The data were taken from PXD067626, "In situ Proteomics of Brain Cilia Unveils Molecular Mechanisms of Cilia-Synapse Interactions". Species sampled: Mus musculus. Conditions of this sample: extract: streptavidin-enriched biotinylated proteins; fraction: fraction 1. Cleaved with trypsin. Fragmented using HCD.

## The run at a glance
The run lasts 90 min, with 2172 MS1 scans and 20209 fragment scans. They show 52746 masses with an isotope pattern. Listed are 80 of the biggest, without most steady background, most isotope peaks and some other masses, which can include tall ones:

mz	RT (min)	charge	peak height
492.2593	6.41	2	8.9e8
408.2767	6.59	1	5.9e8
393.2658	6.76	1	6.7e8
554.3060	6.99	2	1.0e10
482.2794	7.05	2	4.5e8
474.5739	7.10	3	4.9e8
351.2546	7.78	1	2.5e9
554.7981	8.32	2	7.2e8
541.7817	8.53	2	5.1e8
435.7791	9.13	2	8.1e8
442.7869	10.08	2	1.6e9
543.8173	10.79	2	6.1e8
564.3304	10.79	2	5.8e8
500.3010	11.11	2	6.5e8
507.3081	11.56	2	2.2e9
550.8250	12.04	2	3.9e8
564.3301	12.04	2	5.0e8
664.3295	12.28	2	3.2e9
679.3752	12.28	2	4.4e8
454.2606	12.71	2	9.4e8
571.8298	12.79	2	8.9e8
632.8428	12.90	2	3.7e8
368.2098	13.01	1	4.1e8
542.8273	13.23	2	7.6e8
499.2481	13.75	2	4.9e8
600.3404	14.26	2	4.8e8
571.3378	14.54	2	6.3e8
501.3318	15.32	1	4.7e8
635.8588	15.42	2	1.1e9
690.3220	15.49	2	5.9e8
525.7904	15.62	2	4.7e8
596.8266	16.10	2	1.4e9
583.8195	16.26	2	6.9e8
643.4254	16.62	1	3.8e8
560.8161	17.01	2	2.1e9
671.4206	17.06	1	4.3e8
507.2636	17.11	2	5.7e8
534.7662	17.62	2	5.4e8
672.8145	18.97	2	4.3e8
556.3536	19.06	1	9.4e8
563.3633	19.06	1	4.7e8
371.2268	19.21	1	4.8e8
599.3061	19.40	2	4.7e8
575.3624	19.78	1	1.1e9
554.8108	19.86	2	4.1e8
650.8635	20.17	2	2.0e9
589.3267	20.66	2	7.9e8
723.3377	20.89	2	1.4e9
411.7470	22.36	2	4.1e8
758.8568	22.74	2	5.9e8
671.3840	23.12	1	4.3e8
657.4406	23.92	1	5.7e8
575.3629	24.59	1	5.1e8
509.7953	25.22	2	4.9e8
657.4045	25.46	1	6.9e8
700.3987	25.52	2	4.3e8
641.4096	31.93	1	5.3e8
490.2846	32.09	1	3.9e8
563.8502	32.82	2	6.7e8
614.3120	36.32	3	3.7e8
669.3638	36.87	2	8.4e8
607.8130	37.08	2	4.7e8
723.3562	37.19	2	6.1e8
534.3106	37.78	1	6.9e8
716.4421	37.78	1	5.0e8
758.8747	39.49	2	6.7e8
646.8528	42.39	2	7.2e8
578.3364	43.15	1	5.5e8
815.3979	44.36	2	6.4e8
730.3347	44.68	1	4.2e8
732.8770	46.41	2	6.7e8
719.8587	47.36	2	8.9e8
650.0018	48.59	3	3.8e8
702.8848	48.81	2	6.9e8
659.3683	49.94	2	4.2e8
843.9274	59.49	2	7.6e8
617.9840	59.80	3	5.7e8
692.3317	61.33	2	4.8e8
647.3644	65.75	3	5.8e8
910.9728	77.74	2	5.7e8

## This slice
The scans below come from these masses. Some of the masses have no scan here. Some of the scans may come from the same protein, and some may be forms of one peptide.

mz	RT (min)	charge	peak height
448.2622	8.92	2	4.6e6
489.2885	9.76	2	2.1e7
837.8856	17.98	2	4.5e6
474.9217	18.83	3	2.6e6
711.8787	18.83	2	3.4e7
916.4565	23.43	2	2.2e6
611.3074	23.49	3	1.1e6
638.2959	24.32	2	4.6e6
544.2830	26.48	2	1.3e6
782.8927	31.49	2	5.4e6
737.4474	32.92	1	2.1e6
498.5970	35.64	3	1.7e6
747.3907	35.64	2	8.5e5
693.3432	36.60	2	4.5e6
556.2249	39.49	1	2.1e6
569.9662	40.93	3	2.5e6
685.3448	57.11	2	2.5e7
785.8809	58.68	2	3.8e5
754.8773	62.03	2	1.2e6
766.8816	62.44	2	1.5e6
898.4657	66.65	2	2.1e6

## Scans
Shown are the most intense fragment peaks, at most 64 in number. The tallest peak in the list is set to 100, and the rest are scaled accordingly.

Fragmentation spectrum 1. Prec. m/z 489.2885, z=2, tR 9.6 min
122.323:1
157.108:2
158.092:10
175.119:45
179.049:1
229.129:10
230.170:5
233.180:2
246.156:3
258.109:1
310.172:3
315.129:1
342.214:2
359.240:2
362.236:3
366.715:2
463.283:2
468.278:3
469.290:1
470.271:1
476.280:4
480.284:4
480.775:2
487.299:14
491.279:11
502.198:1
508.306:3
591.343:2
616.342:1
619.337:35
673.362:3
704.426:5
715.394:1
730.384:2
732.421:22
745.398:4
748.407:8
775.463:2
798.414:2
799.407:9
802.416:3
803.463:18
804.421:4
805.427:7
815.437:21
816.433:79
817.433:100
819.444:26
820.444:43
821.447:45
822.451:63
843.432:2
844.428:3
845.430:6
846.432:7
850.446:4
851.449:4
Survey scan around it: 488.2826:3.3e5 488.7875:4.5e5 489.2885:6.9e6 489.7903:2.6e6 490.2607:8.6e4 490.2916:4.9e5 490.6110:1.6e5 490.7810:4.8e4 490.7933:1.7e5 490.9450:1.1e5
Labelled peaks: nothing assigned
Proposed peptides: not identified

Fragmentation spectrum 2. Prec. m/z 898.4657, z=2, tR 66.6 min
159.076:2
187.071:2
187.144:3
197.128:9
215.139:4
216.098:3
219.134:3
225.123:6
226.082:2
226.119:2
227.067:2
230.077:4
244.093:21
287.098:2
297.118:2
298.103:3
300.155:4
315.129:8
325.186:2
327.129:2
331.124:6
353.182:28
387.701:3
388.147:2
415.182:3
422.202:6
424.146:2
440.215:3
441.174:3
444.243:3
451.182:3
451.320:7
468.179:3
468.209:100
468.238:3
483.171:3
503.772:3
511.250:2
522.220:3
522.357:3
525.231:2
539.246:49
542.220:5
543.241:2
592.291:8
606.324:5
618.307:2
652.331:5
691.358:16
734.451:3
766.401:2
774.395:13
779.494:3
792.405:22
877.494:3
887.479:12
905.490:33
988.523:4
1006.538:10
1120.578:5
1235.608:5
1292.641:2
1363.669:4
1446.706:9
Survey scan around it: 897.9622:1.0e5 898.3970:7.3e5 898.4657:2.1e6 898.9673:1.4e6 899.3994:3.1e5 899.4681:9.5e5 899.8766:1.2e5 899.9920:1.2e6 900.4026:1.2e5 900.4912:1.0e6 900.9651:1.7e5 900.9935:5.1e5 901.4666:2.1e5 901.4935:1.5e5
Labelled peaks: 905.490 = b6 | 792.405 = b5 | 244.093 = int. DGA | 691.358 = b4 | 774.395 = b5-H2O | 887.479 = b6-H2O | 1006.538 = b7 | 1446.706 = b12-H2O | 592.291 = b3 | 331.124 = int. TND | 1120.578 = b8 | 1235.608 = b9 | 988.523 = b7-H2O | 1363.669 = b11 | 219.134 = y2 | 877.494 = a6 | 287.098 = int. NDG | 388.147 = int. TNDG | 1292.641 = b10
Proposed peptides:
#1 (tmtpro)-DGDVTITNDGATILS, 0.99

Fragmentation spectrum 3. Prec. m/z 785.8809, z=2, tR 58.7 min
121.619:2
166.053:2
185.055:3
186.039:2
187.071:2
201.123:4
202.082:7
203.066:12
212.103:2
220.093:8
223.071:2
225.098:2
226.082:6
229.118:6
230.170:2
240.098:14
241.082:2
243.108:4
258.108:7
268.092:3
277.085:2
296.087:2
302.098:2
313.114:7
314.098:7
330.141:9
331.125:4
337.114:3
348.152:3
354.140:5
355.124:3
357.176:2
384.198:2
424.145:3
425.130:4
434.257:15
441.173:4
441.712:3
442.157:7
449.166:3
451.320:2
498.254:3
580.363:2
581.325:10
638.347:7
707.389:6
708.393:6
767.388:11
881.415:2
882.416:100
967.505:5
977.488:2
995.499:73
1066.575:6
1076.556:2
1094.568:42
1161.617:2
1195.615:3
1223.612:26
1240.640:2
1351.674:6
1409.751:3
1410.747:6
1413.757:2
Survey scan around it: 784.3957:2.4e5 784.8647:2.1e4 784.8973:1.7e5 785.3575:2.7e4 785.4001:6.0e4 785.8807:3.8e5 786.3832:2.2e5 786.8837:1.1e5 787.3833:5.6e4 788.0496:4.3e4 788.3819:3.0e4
Labelled peaks: 882.416 = b5 | 995.499 = b6 | 1094.568 = b7 | 1223.612 = b8 | 434.257 = b1 | 240.098 = int. EQ-H2O | 203.066 = y2-NH3 | 767.388 = b4 | 581.325 = b2 | 330.141 = y3-H2O | 220.093 = y2 | 258.108 = int. EQ | 202.082 = y2-H2O | 638.347 = b3 | 229.118 = int. DL | 1351.674 = b9 | 1066.575 = a7 | 967.505 = a6 | 331.125 = y3-NH3 | 201.123 = int. DL-CO | 243.108 = int. QN | 449.166 = int. FGED | 348.152 = y3 | 1195.615 = a8 | 1076.556 = b7-H2O | 302.098 = int. GED | 187.071 = int. GE | 357.176 = int. VEQ | 977.488 = b6-H2O
Proposed peptides:
#1 (tmtpro)-EFGEDLVEQNS, 0.99

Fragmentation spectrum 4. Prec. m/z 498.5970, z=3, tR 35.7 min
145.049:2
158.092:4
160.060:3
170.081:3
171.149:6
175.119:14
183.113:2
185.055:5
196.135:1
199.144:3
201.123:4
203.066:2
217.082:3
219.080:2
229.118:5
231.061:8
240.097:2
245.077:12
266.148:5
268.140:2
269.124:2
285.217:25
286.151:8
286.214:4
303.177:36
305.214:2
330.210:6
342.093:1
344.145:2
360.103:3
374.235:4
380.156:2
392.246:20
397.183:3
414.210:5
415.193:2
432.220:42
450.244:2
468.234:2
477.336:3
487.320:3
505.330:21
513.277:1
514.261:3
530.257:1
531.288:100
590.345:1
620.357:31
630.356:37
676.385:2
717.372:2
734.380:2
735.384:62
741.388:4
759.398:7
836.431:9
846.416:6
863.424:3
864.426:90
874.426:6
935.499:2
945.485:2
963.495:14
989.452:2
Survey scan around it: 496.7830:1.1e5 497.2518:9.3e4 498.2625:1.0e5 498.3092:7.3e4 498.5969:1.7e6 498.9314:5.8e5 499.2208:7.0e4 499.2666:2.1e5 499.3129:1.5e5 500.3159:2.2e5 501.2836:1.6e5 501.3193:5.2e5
Labelled peaks: 531.288 = y4 | 864.426 = b5 | 735.384 = b4 | 432.220 = y3 | 630.356 = y5 | 303.177 = y2 | 620.357 = b3 | 505.330 = b2 | 392.246 = b1 | 963.495 = b6 | 175.119 = y1 | 245.077 = int. DE | 836.431 = a5 | 286.151 = y2-NH3 | 231.061 = int. DD | 759.398 = y6 | 171.149 = int. VV-CO | 874.426 = y7 | 846.416 = b5-H2O | 414.210 = y3-H2O | 266.148 = y4++ | 229.118 = int. ID | 201.123 = int. ID-CO | 741.388 = y6-H2O | 158.092 = y1-NH3 | 477.336 = a2 | 514.261 = y4-NH3 | 360.103 = int. DDE | 487.320 = b2-H2O | 217.082 = int. DE-CO | 199.144 = int. VV | 415.193 = y3-NH3 | 717.372 = b4-H2O | 305.214 = intact tag | 344.145 = int. IDD | 945.485 = b6-H2O | 203.066 = int. DD-CO | 989.452 = y8 | 935.499 = a6 | 513.277 = y4-H2O | 342.093 = int. DDE-H2O
Proposed peptides:
#1 (tmtpro)-SIDDEVVEQR, 0.99

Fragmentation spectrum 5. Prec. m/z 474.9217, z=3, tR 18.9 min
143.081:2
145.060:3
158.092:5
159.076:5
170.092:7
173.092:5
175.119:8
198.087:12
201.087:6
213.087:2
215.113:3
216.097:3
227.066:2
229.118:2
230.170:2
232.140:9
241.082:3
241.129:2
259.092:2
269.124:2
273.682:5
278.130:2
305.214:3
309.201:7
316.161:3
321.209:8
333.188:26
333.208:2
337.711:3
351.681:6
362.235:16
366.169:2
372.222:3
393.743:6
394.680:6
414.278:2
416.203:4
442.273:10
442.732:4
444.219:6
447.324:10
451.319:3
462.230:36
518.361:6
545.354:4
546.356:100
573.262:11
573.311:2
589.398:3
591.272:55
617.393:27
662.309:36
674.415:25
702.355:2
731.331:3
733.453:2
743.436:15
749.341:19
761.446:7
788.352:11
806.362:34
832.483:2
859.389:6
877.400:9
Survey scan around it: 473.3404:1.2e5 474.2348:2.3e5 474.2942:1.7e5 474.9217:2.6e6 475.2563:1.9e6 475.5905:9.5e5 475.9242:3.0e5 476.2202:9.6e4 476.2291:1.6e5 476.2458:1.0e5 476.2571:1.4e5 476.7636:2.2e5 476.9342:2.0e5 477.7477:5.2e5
Labelled peaks: 546.356 = b3 | 591.272 = y5 | 462.230 = y4 | 662.309 = y6 | 806.362 = y8 | 617.393 = b4 | 333.188 = y3 | 674.415 = b5 | 749.341 = y7 | 362.235 = b1 | 743.436 = b6-H2O | 198.087 = int. AGS-H2O | 788.352 = y8-H2O | 573.262 = y5-H2O | 447.324 = a2 | 877.400 = y9 | 232.140 = y2 | 175.119 = y1 | 761.446 = b6 | 518.361 = a3 | 394.680 = y8-H2O++ | 201.087 = int. AE | 859.389 = y9-H2O | 444.219 = y4-H2O | 173.092 = int. AE-CO | 158.092 = y1-NH3 | 159.076 = int. SA | 241.082 = int. EE-H2O | 305.214 = intact tag | 216.097 = int. AGS | 589.398 = a4 | 731.331 = y7-H2O | 215.113 = y2-NH3 | 316.161 = y3-NH3 | 145.060 = int. GS | 366.169 = y7-H2O++ | 832.483 = b7 | 259.092 = int. EE | 143.081 = int. AA | 733.453 = a6
Proposed peptides:
#1 (tmtpro)-GLAAGSAEETGR, 0.99

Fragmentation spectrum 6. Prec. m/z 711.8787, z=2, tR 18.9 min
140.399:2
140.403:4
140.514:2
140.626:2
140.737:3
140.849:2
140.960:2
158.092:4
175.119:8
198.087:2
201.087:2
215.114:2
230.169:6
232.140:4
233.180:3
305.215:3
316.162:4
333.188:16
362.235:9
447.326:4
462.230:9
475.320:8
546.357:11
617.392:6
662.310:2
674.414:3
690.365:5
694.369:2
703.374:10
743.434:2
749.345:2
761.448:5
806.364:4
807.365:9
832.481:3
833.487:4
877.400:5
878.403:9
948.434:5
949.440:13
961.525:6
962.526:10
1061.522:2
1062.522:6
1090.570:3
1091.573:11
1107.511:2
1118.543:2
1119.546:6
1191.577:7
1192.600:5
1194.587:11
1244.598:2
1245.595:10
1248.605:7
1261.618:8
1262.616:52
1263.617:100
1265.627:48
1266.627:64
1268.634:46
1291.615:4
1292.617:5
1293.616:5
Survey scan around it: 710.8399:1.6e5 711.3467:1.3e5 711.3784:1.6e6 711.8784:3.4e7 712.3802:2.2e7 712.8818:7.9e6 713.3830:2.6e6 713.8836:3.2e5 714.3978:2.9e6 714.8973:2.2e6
The same neutral mass as scan 5, in a different charge state and at about the same time. Recurring here: scan 5's y1, y2, y3, y4, y6, y7, y8 and y9.
Labelled peaks: 333.188 = y3 | 546.357 = b3 | 362.235 = b1 | 462.230 = y4 | 175.119 = y1 | 475.320 = b2 | 617.392 = b4 | 961.525 = b8 | 948.434 = y10 | 877.400 = y9 | 761.448 = b6 | 158.092 = y1-NH3 | 806.364 = y8 | 316.162 = y3-NH3 | 232.140 = y2 | 447.326 = a2 | 674.414 = b5 | 1090.570 = b9 | 305.215 = intact tag | 832.481 = b7 | 215.114 = y2-NH3 | 1061.522 = y11 | 749.345 = y7 | 662.310 = y6 | 743.434 = b6-H2O
Proposed peptides:
#1 (tmtpro)-GLAAGSAEETGR, 0.99

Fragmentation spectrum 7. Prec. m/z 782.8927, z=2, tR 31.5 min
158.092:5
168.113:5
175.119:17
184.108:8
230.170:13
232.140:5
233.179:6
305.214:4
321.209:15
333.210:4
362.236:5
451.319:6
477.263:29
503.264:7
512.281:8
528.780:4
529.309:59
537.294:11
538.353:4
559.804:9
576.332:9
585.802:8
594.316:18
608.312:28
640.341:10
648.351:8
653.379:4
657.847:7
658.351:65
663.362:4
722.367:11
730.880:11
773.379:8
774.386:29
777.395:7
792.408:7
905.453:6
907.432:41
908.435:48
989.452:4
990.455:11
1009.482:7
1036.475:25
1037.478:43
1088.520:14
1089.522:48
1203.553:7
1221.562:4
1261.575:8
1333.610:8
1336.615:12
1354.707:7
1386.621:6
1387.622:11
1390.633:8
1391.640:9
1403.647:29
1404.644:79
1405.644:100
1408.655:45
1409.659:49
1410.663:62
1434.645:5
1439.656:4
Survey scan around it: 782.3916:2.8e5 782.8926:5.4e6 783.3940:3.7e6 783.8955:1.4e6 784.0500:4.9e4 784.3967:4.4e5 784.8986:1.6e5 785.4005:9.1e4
Labelled peaks: 658.351 = y6 | 529.309 = y5 | 907.432 = b6 | 477.263 = b2 | 774.386 = precursor-NH3++ | 1036.475 = b7 | 175.119 = y1 | 1088.520 = y10 | 640.341 = y6-H2O | 576.332 = b3 | 512.281 = y5-NH3 | 773.379 = y7 | 792.408 = b5 | 1203.553 = y11 | 158.092 = y1-NH3 | 362.236 = b1 | 232.140 = y2 | 305.214 = intact tag | 663.362 = b4 | 989.452 = y9
Proposed peptides:
#1 (tmtpro)-GDVSEDEPSLGR, 0.99

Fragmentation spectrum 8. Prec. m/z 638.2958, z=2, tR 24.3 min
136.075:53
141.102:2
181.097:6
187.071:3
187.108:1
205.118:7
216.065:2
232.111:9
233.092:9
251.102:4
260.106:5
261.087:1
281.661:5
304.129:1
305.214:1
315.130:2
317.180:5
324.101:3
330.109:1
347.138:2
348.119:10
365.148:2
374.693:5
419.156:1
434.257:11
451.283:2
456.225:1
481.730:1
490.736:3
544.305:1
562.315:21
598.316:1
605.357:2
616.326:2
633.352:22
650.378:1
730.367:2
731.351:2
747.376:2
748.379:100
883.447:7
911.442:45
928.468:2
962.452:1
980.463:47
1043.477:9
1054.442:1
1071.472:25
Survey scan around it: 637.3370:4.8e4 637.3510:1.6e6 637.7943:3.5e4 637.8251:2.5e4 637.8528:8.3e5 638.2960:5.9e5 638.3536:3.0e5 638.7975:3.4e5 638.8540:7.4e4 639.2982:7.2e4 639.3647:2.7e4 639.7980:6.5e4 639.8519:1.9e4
Labelled peaks: nothing assigned
Proposed peptides: no reliable match

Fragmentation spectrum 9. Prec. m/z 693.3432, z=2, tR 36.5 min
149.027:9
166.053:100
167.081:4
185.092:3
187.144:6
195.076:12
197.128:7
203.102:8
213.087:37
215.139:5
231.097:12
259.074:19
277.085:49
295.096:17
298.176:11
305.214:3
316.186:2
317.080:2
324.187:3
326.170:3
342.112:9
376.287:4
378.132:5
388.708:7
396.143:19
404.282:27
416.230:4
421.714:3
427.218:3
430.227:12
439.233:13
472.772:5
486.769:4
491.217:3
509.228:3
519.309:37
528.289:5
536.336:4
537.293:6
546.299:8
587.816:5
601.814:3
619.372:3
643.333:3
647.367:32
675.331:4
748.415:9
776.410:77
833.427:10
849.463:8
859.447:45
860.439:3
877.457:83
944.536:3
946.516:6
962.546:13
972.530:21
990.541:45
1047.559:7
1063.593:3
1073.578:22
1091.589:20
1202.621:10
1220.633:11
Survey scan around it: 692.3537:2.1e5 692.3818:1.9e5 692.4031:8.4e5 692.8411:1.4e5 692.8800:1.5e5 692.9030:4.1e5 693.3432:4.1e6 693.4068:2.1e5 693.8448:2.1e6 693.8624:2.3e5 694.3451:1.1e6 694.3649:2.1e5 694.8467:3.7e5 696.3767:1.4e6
Labelled peaks: 166.053 = y1 | 877.457 = b5 | 776.410 = b4 | 277.085 = y2-H2O | 859.447 = b5-H2O | 990.541 = b6 | 519.309 = b2 | 647.367 = b3 | 404.282 = b1 | 1073.578 = b7-H2O | 972.530 = b6-H2O | 1091.589 = b7 | 396.143 = y3 | 295.096 = y2 | 962.546 = a6 | 231.097 = y2-CH4SO | 298.176 = int. TLT-H2O | 1220.633 = b8 | 1202.621 = b8-H2O | 748.415 = a4 | 849.463 = a5 | 197.128 = int. TL-H2O | 187.144 = int. TL-CO | 378.132 = y3-H2O | 215.139 = int. TL | 376.287 = a1 | 305.214 = intact tag | 1063.593 = a7 | 491.217 = y4-H2O | 619.372 = a3 | 509.228 = y4 | 860.439 = b5-NH3 | 316.186 = int. TLT
Proposed peptides:
#1 (tmtpro)-VDQETLTEM(ox), 0.99

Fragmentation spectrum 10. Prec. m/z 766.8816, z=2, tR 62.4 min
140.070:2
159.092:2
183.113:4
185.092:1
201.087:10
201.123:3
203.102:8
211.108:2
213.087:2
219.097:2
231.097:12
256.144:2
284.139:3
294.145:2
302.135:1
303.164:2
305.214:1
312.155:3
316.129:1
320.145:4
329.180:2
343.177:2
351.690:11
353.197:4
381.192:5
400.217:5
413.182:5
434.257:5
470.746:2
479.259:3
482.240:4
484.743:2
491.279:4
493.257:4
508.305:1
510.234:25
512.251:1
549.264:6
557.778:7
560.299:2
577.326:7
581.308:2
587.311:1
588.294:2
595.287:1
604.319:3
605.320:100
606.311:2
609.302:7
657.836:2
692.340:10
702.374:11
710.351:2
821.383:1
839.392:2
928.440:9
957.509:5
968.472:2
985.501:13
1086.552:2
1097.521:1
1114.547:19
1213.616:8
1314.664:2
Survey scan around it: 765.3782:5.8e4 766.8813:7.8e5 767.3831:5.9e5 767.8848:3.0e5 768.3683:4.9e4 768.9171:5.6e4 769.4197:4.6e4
Labelled peaks: 605.320 = b3 | 510.234 = int. PPWE | 1114.547 = b7 | 985.501 = b6 | 231.097 = int. TE | 702.374 = b4 | 201.087 = y2-H2O | 928.440 = y8 | 1213.616 = b8 | 203.102 = int. TE-CO | 577.326 = a3 | 609.302 = int. PPWEV | 413.182 = int. PWE | 381.192 = int. PPW | 434.257 = b1 | 957.509 = a6 | 320.145 = y3 | 491.279 = b2 | 183.113 = int. VT-H2O | 201.123 = int. VT | 284.139 = int. PW | 159.092 = Imm-W | 256.144 = int. PW-CO | 219.097 = y2 | 710.351 = int. PPWEVT | 1086.552 = a7 | 588.294 = b3-NH3 | 213.087 = int. TE-H2O | 968.472 = b6-NH3 | 1314.664 = b9 | 302.135 = y3-H2O | 587.311 = b3-H2O | 1097.521 = b7-NH3 | 512.251 = int. PWEV | 305.214 = intact tag | 316.129 = int. WE
Proposed peptides:
#1 (tmtpro)-EGNPPWEVTEA, 0.99

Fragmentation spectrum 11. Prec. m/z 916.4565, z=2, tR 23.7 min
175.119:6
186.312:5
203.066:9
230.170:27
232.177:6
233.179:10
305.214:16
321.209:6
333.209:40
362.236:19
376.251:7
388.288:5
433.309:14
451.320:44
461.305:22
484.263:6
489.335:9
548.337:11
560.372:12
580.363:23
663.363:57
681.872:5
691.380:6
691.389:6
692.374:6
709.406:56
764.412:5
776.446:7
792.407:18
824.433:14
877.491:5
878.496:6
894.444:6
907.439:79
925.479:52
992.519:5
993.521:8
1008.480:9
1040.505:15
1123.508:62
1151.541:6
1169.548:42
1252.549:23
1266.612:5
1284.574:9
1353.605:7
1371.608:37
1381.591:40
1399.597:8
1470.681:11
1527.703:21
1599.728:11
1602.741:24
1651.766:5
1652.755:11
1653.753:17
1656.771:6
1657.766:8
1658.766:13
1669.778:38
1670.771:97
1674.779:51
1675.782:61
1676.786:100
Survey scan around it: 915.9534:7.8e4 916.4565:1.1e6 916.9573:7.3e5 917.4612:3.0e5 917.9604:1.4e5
Labelled peaks: 907.439 = b6 | 1123.508 = b8 | 663.363 = b4 | 709.406 = y3 | 925.479 = y5 | 451.320 = y1 | 1169.548 = y7 | 1381.591 = b10 | 1371.608 = y9 | 580.363 = y2 | 1252.549 = b9 | 461.305 = b2 | 362.236 = b1 | 792.407 = b5 | 305.214 = intact tag | 1040.505 = y6 | 433.309 = a2 | 824.433 = y4 | 548.337 = b3 | 1470.681 = y10 | 203.066 = int. SD | 1284.574 = y8 | 1008.480 = b7 | 1353.605 = y9-H2O | 692.374 = y3-NH3 | 1151.541 = y7-H2O | 691.389 = y3-H2O | 764.412 = a5
Proposed peptides:
#1 (tmtpro)-GVSDEDTDEEK(tmtpro), 0.99

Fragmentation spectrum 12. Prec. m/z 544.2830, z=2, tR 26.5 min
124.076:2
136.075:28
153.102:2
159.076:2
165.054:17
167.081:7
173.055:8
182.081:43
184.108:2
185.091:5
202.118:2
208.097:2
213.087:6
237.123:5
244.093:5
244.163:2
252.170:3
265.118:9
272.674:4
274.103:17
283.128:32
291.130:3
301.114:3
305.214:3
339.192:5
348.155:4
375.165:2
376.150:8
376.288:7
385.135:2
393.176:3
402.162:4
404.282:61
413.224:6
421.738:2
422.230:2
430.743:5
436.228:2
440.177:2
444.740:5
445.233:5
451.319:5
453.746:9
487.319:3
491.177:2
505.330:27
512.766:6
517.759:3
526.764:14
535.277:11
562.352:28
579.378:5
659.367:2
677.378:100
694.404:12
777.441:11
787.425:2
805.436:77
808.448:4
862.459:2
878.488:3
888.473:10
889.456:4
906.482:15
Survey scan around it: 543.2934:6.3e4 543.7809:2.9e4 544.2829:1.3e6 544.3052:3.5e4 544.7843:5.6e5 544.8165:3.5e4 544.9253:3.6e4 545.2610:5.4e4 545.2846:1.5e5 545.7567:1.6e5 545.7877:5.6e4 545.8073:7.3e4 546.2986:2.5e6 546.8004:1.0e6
Labelled peaks: 677.378 = b4 | 805.436 = b5 | 404.282 = b1 | 182.081 = y1 | 283.128 = y2 | 136.075 = Imm-Y | 562.352 = b3 | 505.330 = b2 | 274.103 = int. TGD | 906.482 = b6 | 777.441 = a5 | 535.277 = precursor-H2O++ | 888.473 = b6-H2O | 265.118 = y2-H2O | 173.055 = int. GD | 376.288 = a1 | 244.093 = int. DQ | 889.456 = b6-NH3 | 402.162 = int. TGDQ | 305.214 = intact tag | 487.319 = b2-H2O | 393.176 = y3-H2O | 878.488 = a6 | 301.114 = int. GDQ | 659.367 = b4-H2O | 787.425 = b5-H2O | 159.076 = int. TG
Proposed peptides:
#1 (tmtpro)-VTGDQTY, 0.99

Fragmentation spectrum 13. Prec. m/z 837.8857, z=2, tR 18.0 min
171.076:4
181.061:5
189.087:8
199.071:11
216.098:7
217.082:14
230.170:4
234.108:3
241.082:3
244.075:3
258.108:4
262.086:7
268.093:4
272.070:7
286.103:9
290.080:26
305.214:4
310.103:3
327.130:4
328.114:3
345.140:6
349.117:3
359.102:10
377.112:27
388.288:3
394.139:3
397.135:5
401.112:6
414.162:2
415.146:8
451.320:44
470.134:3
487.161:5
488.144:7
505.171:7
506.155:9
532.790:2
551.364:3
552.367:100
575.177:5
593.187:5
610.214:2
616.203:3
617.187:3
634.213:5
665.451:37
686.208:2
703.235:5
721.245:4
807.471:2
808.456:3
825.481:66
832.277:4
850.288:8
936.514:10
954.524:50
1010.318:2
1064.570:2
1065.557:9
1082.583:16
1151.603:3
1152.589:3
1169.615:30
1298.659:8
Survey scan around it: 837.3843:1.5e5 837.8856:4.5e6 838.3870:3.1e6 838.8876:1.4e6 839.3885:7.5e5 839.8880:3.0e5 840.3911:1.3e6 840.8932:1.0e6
Labelled peaks: 552.367 = y2 | 825.481 = y4 | 954.524 = y5 | 451.320 = y1 | 665.451 = y3 | 1169.615 = y7 | 377.112 = b3 | 290.080 = int. EC(cam) | 1082.583 = y6 | 217.082 = b2 | 199.071 = b2-H2O | 936.514 = y5-H2O | 359.102 = b3-H2O | 506.155 = b4 | 1065.557 = y6-NH3 | 189.087 = a2 | 1298.659 = y8 | 850.288 = b7 | 262.086 = int. EC(cam)-CO | 505.171 = int. C(cam)ESQ | 488.144 = b4-H2O | 216.098 = int. SQ | 272.070 = int. EC(cam)-H2O | 345.140 = int. ESQ | 593.187 = b5 | 703.235 = b6-H2O | 575.177 = b5-H2O | 327.130 = int. ESQ-H2O | 832.277 = b7-H2O | 721.245 = b6 | 258.108 = int. QE | 305.214 = intact tag | 1152.589 = y7-NH3 | 1151.603 = y7-H2O | 808.456 = y4-NH3 | 349.117 = a3 | 807.471 = y4-H2O | 532.790 = y6-H2O++ | 1064.570 = y6-H2O | 1010.318 = b8
Proposed peptides:
#1 SEC(cam)ESQEC(cam)ITK(tmtpro), 0.99

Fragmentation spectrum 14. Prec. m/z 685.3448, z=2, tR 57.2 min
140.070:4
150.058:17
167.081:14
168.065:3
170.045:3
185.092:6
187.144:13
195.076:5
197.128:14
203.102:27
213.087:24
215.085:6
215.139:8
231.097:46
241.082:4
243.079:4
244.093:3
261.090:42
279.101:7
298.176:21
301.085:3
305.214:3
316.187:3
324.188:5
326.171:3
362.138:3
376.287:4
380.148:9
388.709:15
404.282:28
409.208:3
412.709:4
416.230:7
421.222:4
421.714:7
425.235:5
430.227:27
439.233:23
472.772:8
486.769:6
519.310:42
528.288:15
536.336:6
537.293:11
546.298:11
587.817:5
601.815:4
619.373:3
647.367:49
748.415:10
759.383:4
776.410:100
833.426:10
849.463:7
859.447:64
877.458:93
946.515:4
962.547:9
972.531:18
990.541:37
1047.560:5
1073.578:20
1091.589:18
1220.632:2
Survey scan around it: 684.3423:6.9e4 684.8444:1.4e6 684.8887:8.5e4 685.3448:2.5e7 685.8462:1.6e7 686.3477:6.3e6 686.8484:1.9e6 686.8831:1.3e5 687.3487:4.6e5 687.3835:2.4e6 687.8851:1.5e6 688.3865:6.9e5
Against scan 9, the neutral mass is about 16.00 Da lighter. The peaks in common include scan 9's b1, b2, b3, b4, b5, b6, b7 and b8. Shifted by that mass: scan 9's y1 to 150.058, y2 to 279.101, y3 to 380.148.
Labelled peaks: 776.410 = b4 | 877.458 = b5 | 859.447 = b5-H2O | 647.367 = b3 | 231.097 = int. ET | 519.310 = b2 | 261.090 = y2-H2O | 990.541 = b6 | 404.282 = b1 | 203.102 = int. ET-CO | 213.087 = int. ET-H2O | 298.176 = int. TLT-H2O | 1073.578 = b7-H2O | 1091.589 = b7 | 972.531 = b6-H2O | 150.058 = y1 | 197.128 = int. TL-H2O | 187.144 = int. TL-CO | 748.415 = a4 | 380.148 = y3 | 962.547 = a6 | 215.139 = int. TL | 279.101 = y2 | 849.463 = a5 | 376.287 = a1 | 759.383 = b4-NH3 | 362.138 = y3-H2O | 619.373 = a3 | 316.187 = int. TLT | 305.214 = intact tag | 244.093 = int. DQ | 1220.632 = b8
Proposed peptides:
#1 (tmtpro)-VDQETLTEM, 0.99

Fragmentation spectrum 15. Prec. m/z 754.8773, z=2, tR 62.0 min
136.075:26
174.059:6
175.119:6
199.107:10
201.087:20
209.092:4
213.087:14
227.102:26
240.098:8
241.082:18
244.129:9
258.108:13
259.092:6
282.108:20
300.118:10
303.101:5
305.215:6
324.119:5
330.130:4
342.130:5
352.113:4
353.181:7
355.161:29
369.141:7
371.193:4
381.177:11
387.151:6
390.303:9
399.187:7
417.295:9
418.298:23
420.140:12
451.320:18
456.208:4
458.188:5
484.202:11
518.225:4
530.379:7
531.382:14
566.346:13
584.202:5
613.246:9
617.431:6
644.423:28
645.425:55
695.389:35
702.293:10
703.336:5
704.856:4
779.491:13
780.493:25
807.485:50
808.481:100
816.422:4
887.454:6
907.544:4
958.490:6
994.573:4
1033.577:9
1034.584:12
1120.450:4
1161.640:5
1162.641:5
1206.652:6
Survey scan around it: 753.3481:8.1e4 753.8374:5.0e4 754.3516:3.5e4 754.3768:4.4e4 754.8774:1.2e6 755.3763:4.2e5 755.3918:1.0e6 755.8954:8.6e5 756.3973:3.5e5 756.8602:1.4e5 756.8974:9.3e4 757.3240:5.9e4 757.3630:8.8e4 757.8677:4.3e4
Labelled peaks: 695.389 = y3 | 282.108 = int. PDS-H2O | 451.320 = y1 | 566.346 = y2 | 300.118 = int. PDS | 399.187 = int. PDSV | 1206.652 = y8 | 174.059 = b1 | 305.215 = intact tag | 303.101 = b2 | 342.130 = int. EPD | 324.119 = int. EPD-H2O | 584.202 = b5-H2O | 907.544 = y5 | 994.573 = y6
Proposed peptides:
#1 (ac)-MEPDSVIEDK(tmtpro), 0.99
Probably mixed in: (tmtpro)-ILNYPEQEEA (2+, m/z 755.39): 531.382 = b2 | 645.425 = b3 | 702.293 = y6 | 1034.584 = b6 | 1162.641 = b7

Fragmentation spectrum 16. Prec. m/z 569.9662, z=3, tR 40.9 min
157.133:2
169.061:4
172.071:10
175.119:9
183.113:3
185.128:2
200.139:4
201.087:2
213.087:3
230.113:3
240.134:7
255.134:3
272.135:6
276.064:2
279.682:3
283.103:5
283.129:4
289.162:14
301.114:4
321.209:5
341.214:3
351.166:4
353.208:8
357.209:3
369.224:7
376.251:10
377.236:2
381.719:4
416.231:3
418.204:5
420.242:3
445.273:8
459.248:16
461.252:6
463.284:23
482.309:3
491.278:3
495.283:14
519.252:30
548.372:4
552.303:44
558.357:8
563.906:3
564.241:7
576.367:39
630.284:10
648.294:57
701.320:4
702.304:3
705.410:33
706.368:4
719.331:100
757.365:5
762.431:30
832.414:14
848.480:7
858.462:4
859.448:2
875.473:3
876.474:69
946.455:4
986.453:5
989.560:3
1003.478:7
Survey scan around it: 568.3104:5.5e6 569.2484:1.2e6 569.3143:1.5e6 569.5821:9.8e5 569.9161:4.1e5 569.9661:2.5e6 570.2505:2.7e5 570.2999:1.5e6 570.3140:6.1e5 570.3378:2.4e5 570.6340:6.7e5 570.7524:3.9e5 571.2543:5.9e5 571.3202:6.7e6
Labelled peaks: 719.331 = y6 | 876.474 = b6 | 648.294 = y5 | 576.367 = b3 | 705.410 = b4 | 762.431 = b5 | 519.252 = y4 | 463.284 = b2 | 289.162 = y2 | 832.414 = y7 | 630.284 = y5-H2O | 172.071 = int. GN | 376.251 = b1 | 175.119 = y1 | 558.357 = b3-H2O | 445.273 = b2-H2O | 1003.478 = y9 | 848.480 = a6 | 272.135 = y2-NH3 | 418.204 = y3 | 283.103 = int. EGN-H2O | 986.453 = y9-NH3 | 351.166 = y6-H2O++ | 858.462 = b6-H2O | 946.455 = y8 | 701.320 = y6-H2O | 548.372 = a3 | 301.114 = int. EGN | 702.304 = y6-NH3 | 989.560 = b7 | 201.087 = int. AE | 859.448 = b6-NH3 | 157.133 = int. LA-CO | 185.128 = int. LA
Proposed peptides:
#1 (tmtpro)-ASLEGNLAETENR, 0.99

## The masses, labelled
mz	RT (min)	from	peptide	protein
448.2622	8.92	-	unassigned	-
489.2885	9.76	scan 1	unassigned	-
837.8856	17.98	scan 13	SEC(cam)ESQEC(cam)ITK(tmtpro)	Lancl2
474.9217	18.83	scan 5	(tmtpro)-GLAAGSAEETGR	Lancl2
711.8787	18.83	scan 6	(tmtpro)-GLAAGSAEETGR	Lancl2
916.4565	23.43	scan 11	(tmtpro)-GVSDEDTDEEK(tmtpro)	Rabgap1
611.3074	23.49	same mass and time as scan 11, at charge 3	(tmtpro)-GVSDEDTDEEK(tmtpro)	Rabgap1
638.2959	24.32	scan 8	unassigned	-
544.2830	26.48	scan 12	(tmtpro)-VTGDQTY	Lancl2
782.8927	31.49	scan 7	(tmtpro)-GDVSEDEPSLGR	Rnmt
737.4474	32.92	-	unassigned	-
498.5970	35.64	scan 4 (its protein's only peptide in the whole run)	(tmtpro)-SIDDEVVEQR	Prkaa2 (rests on one peptide)
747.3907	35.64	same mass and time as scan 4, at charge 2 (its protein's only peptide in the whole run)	(tmtpro)-SIDDEVVEQR	Prkaa2 (rests on one peptide)
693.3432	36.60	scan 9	(tmtpro)-VDQETLTEM(ox)	Lancl2
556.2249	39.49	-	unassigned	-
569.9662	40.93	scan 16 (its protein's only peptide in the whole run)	(tmtpro)-ASLEGNLAETENR	KRT17 of Homo sapiens (or a close relative), a contaminant (rests on one peptide)
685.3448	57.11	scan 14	(tmtpro)-VDQETLTEM	Lancl2
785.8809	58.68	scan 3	(tmtpro)-EFGEDLVEQNS	Rnmt
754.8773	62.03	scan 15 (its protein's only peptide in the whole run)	(ac)-MEPDSVIEDK(tmtpro)	Fbxw11 (rests on one peptide)
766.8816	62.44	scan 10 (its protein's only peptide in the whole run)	(tmtpro)-EGNPPWEVTEA	Tnpo3 (rests on one peptide)
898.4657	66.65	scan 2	(tmtpro)-DGDVTITNDGATILS	Cct5

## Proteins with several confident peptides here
- Scans 3 and 7: 2 peptides of mRNA cap guanine-N(7) methyltransferase (Rnmt, Q9D0L8). These scans cover residues 48-58 and 97-108 of its 465 residues.
- Scans 5, 6, 9, 12, 13 and 14: 4 peptides of LanC-like protein 2 (Lancl2, Q9JJK2). These scans cover residues 38-49, 119-125, 167-177 and 280-288 of its 450 residues.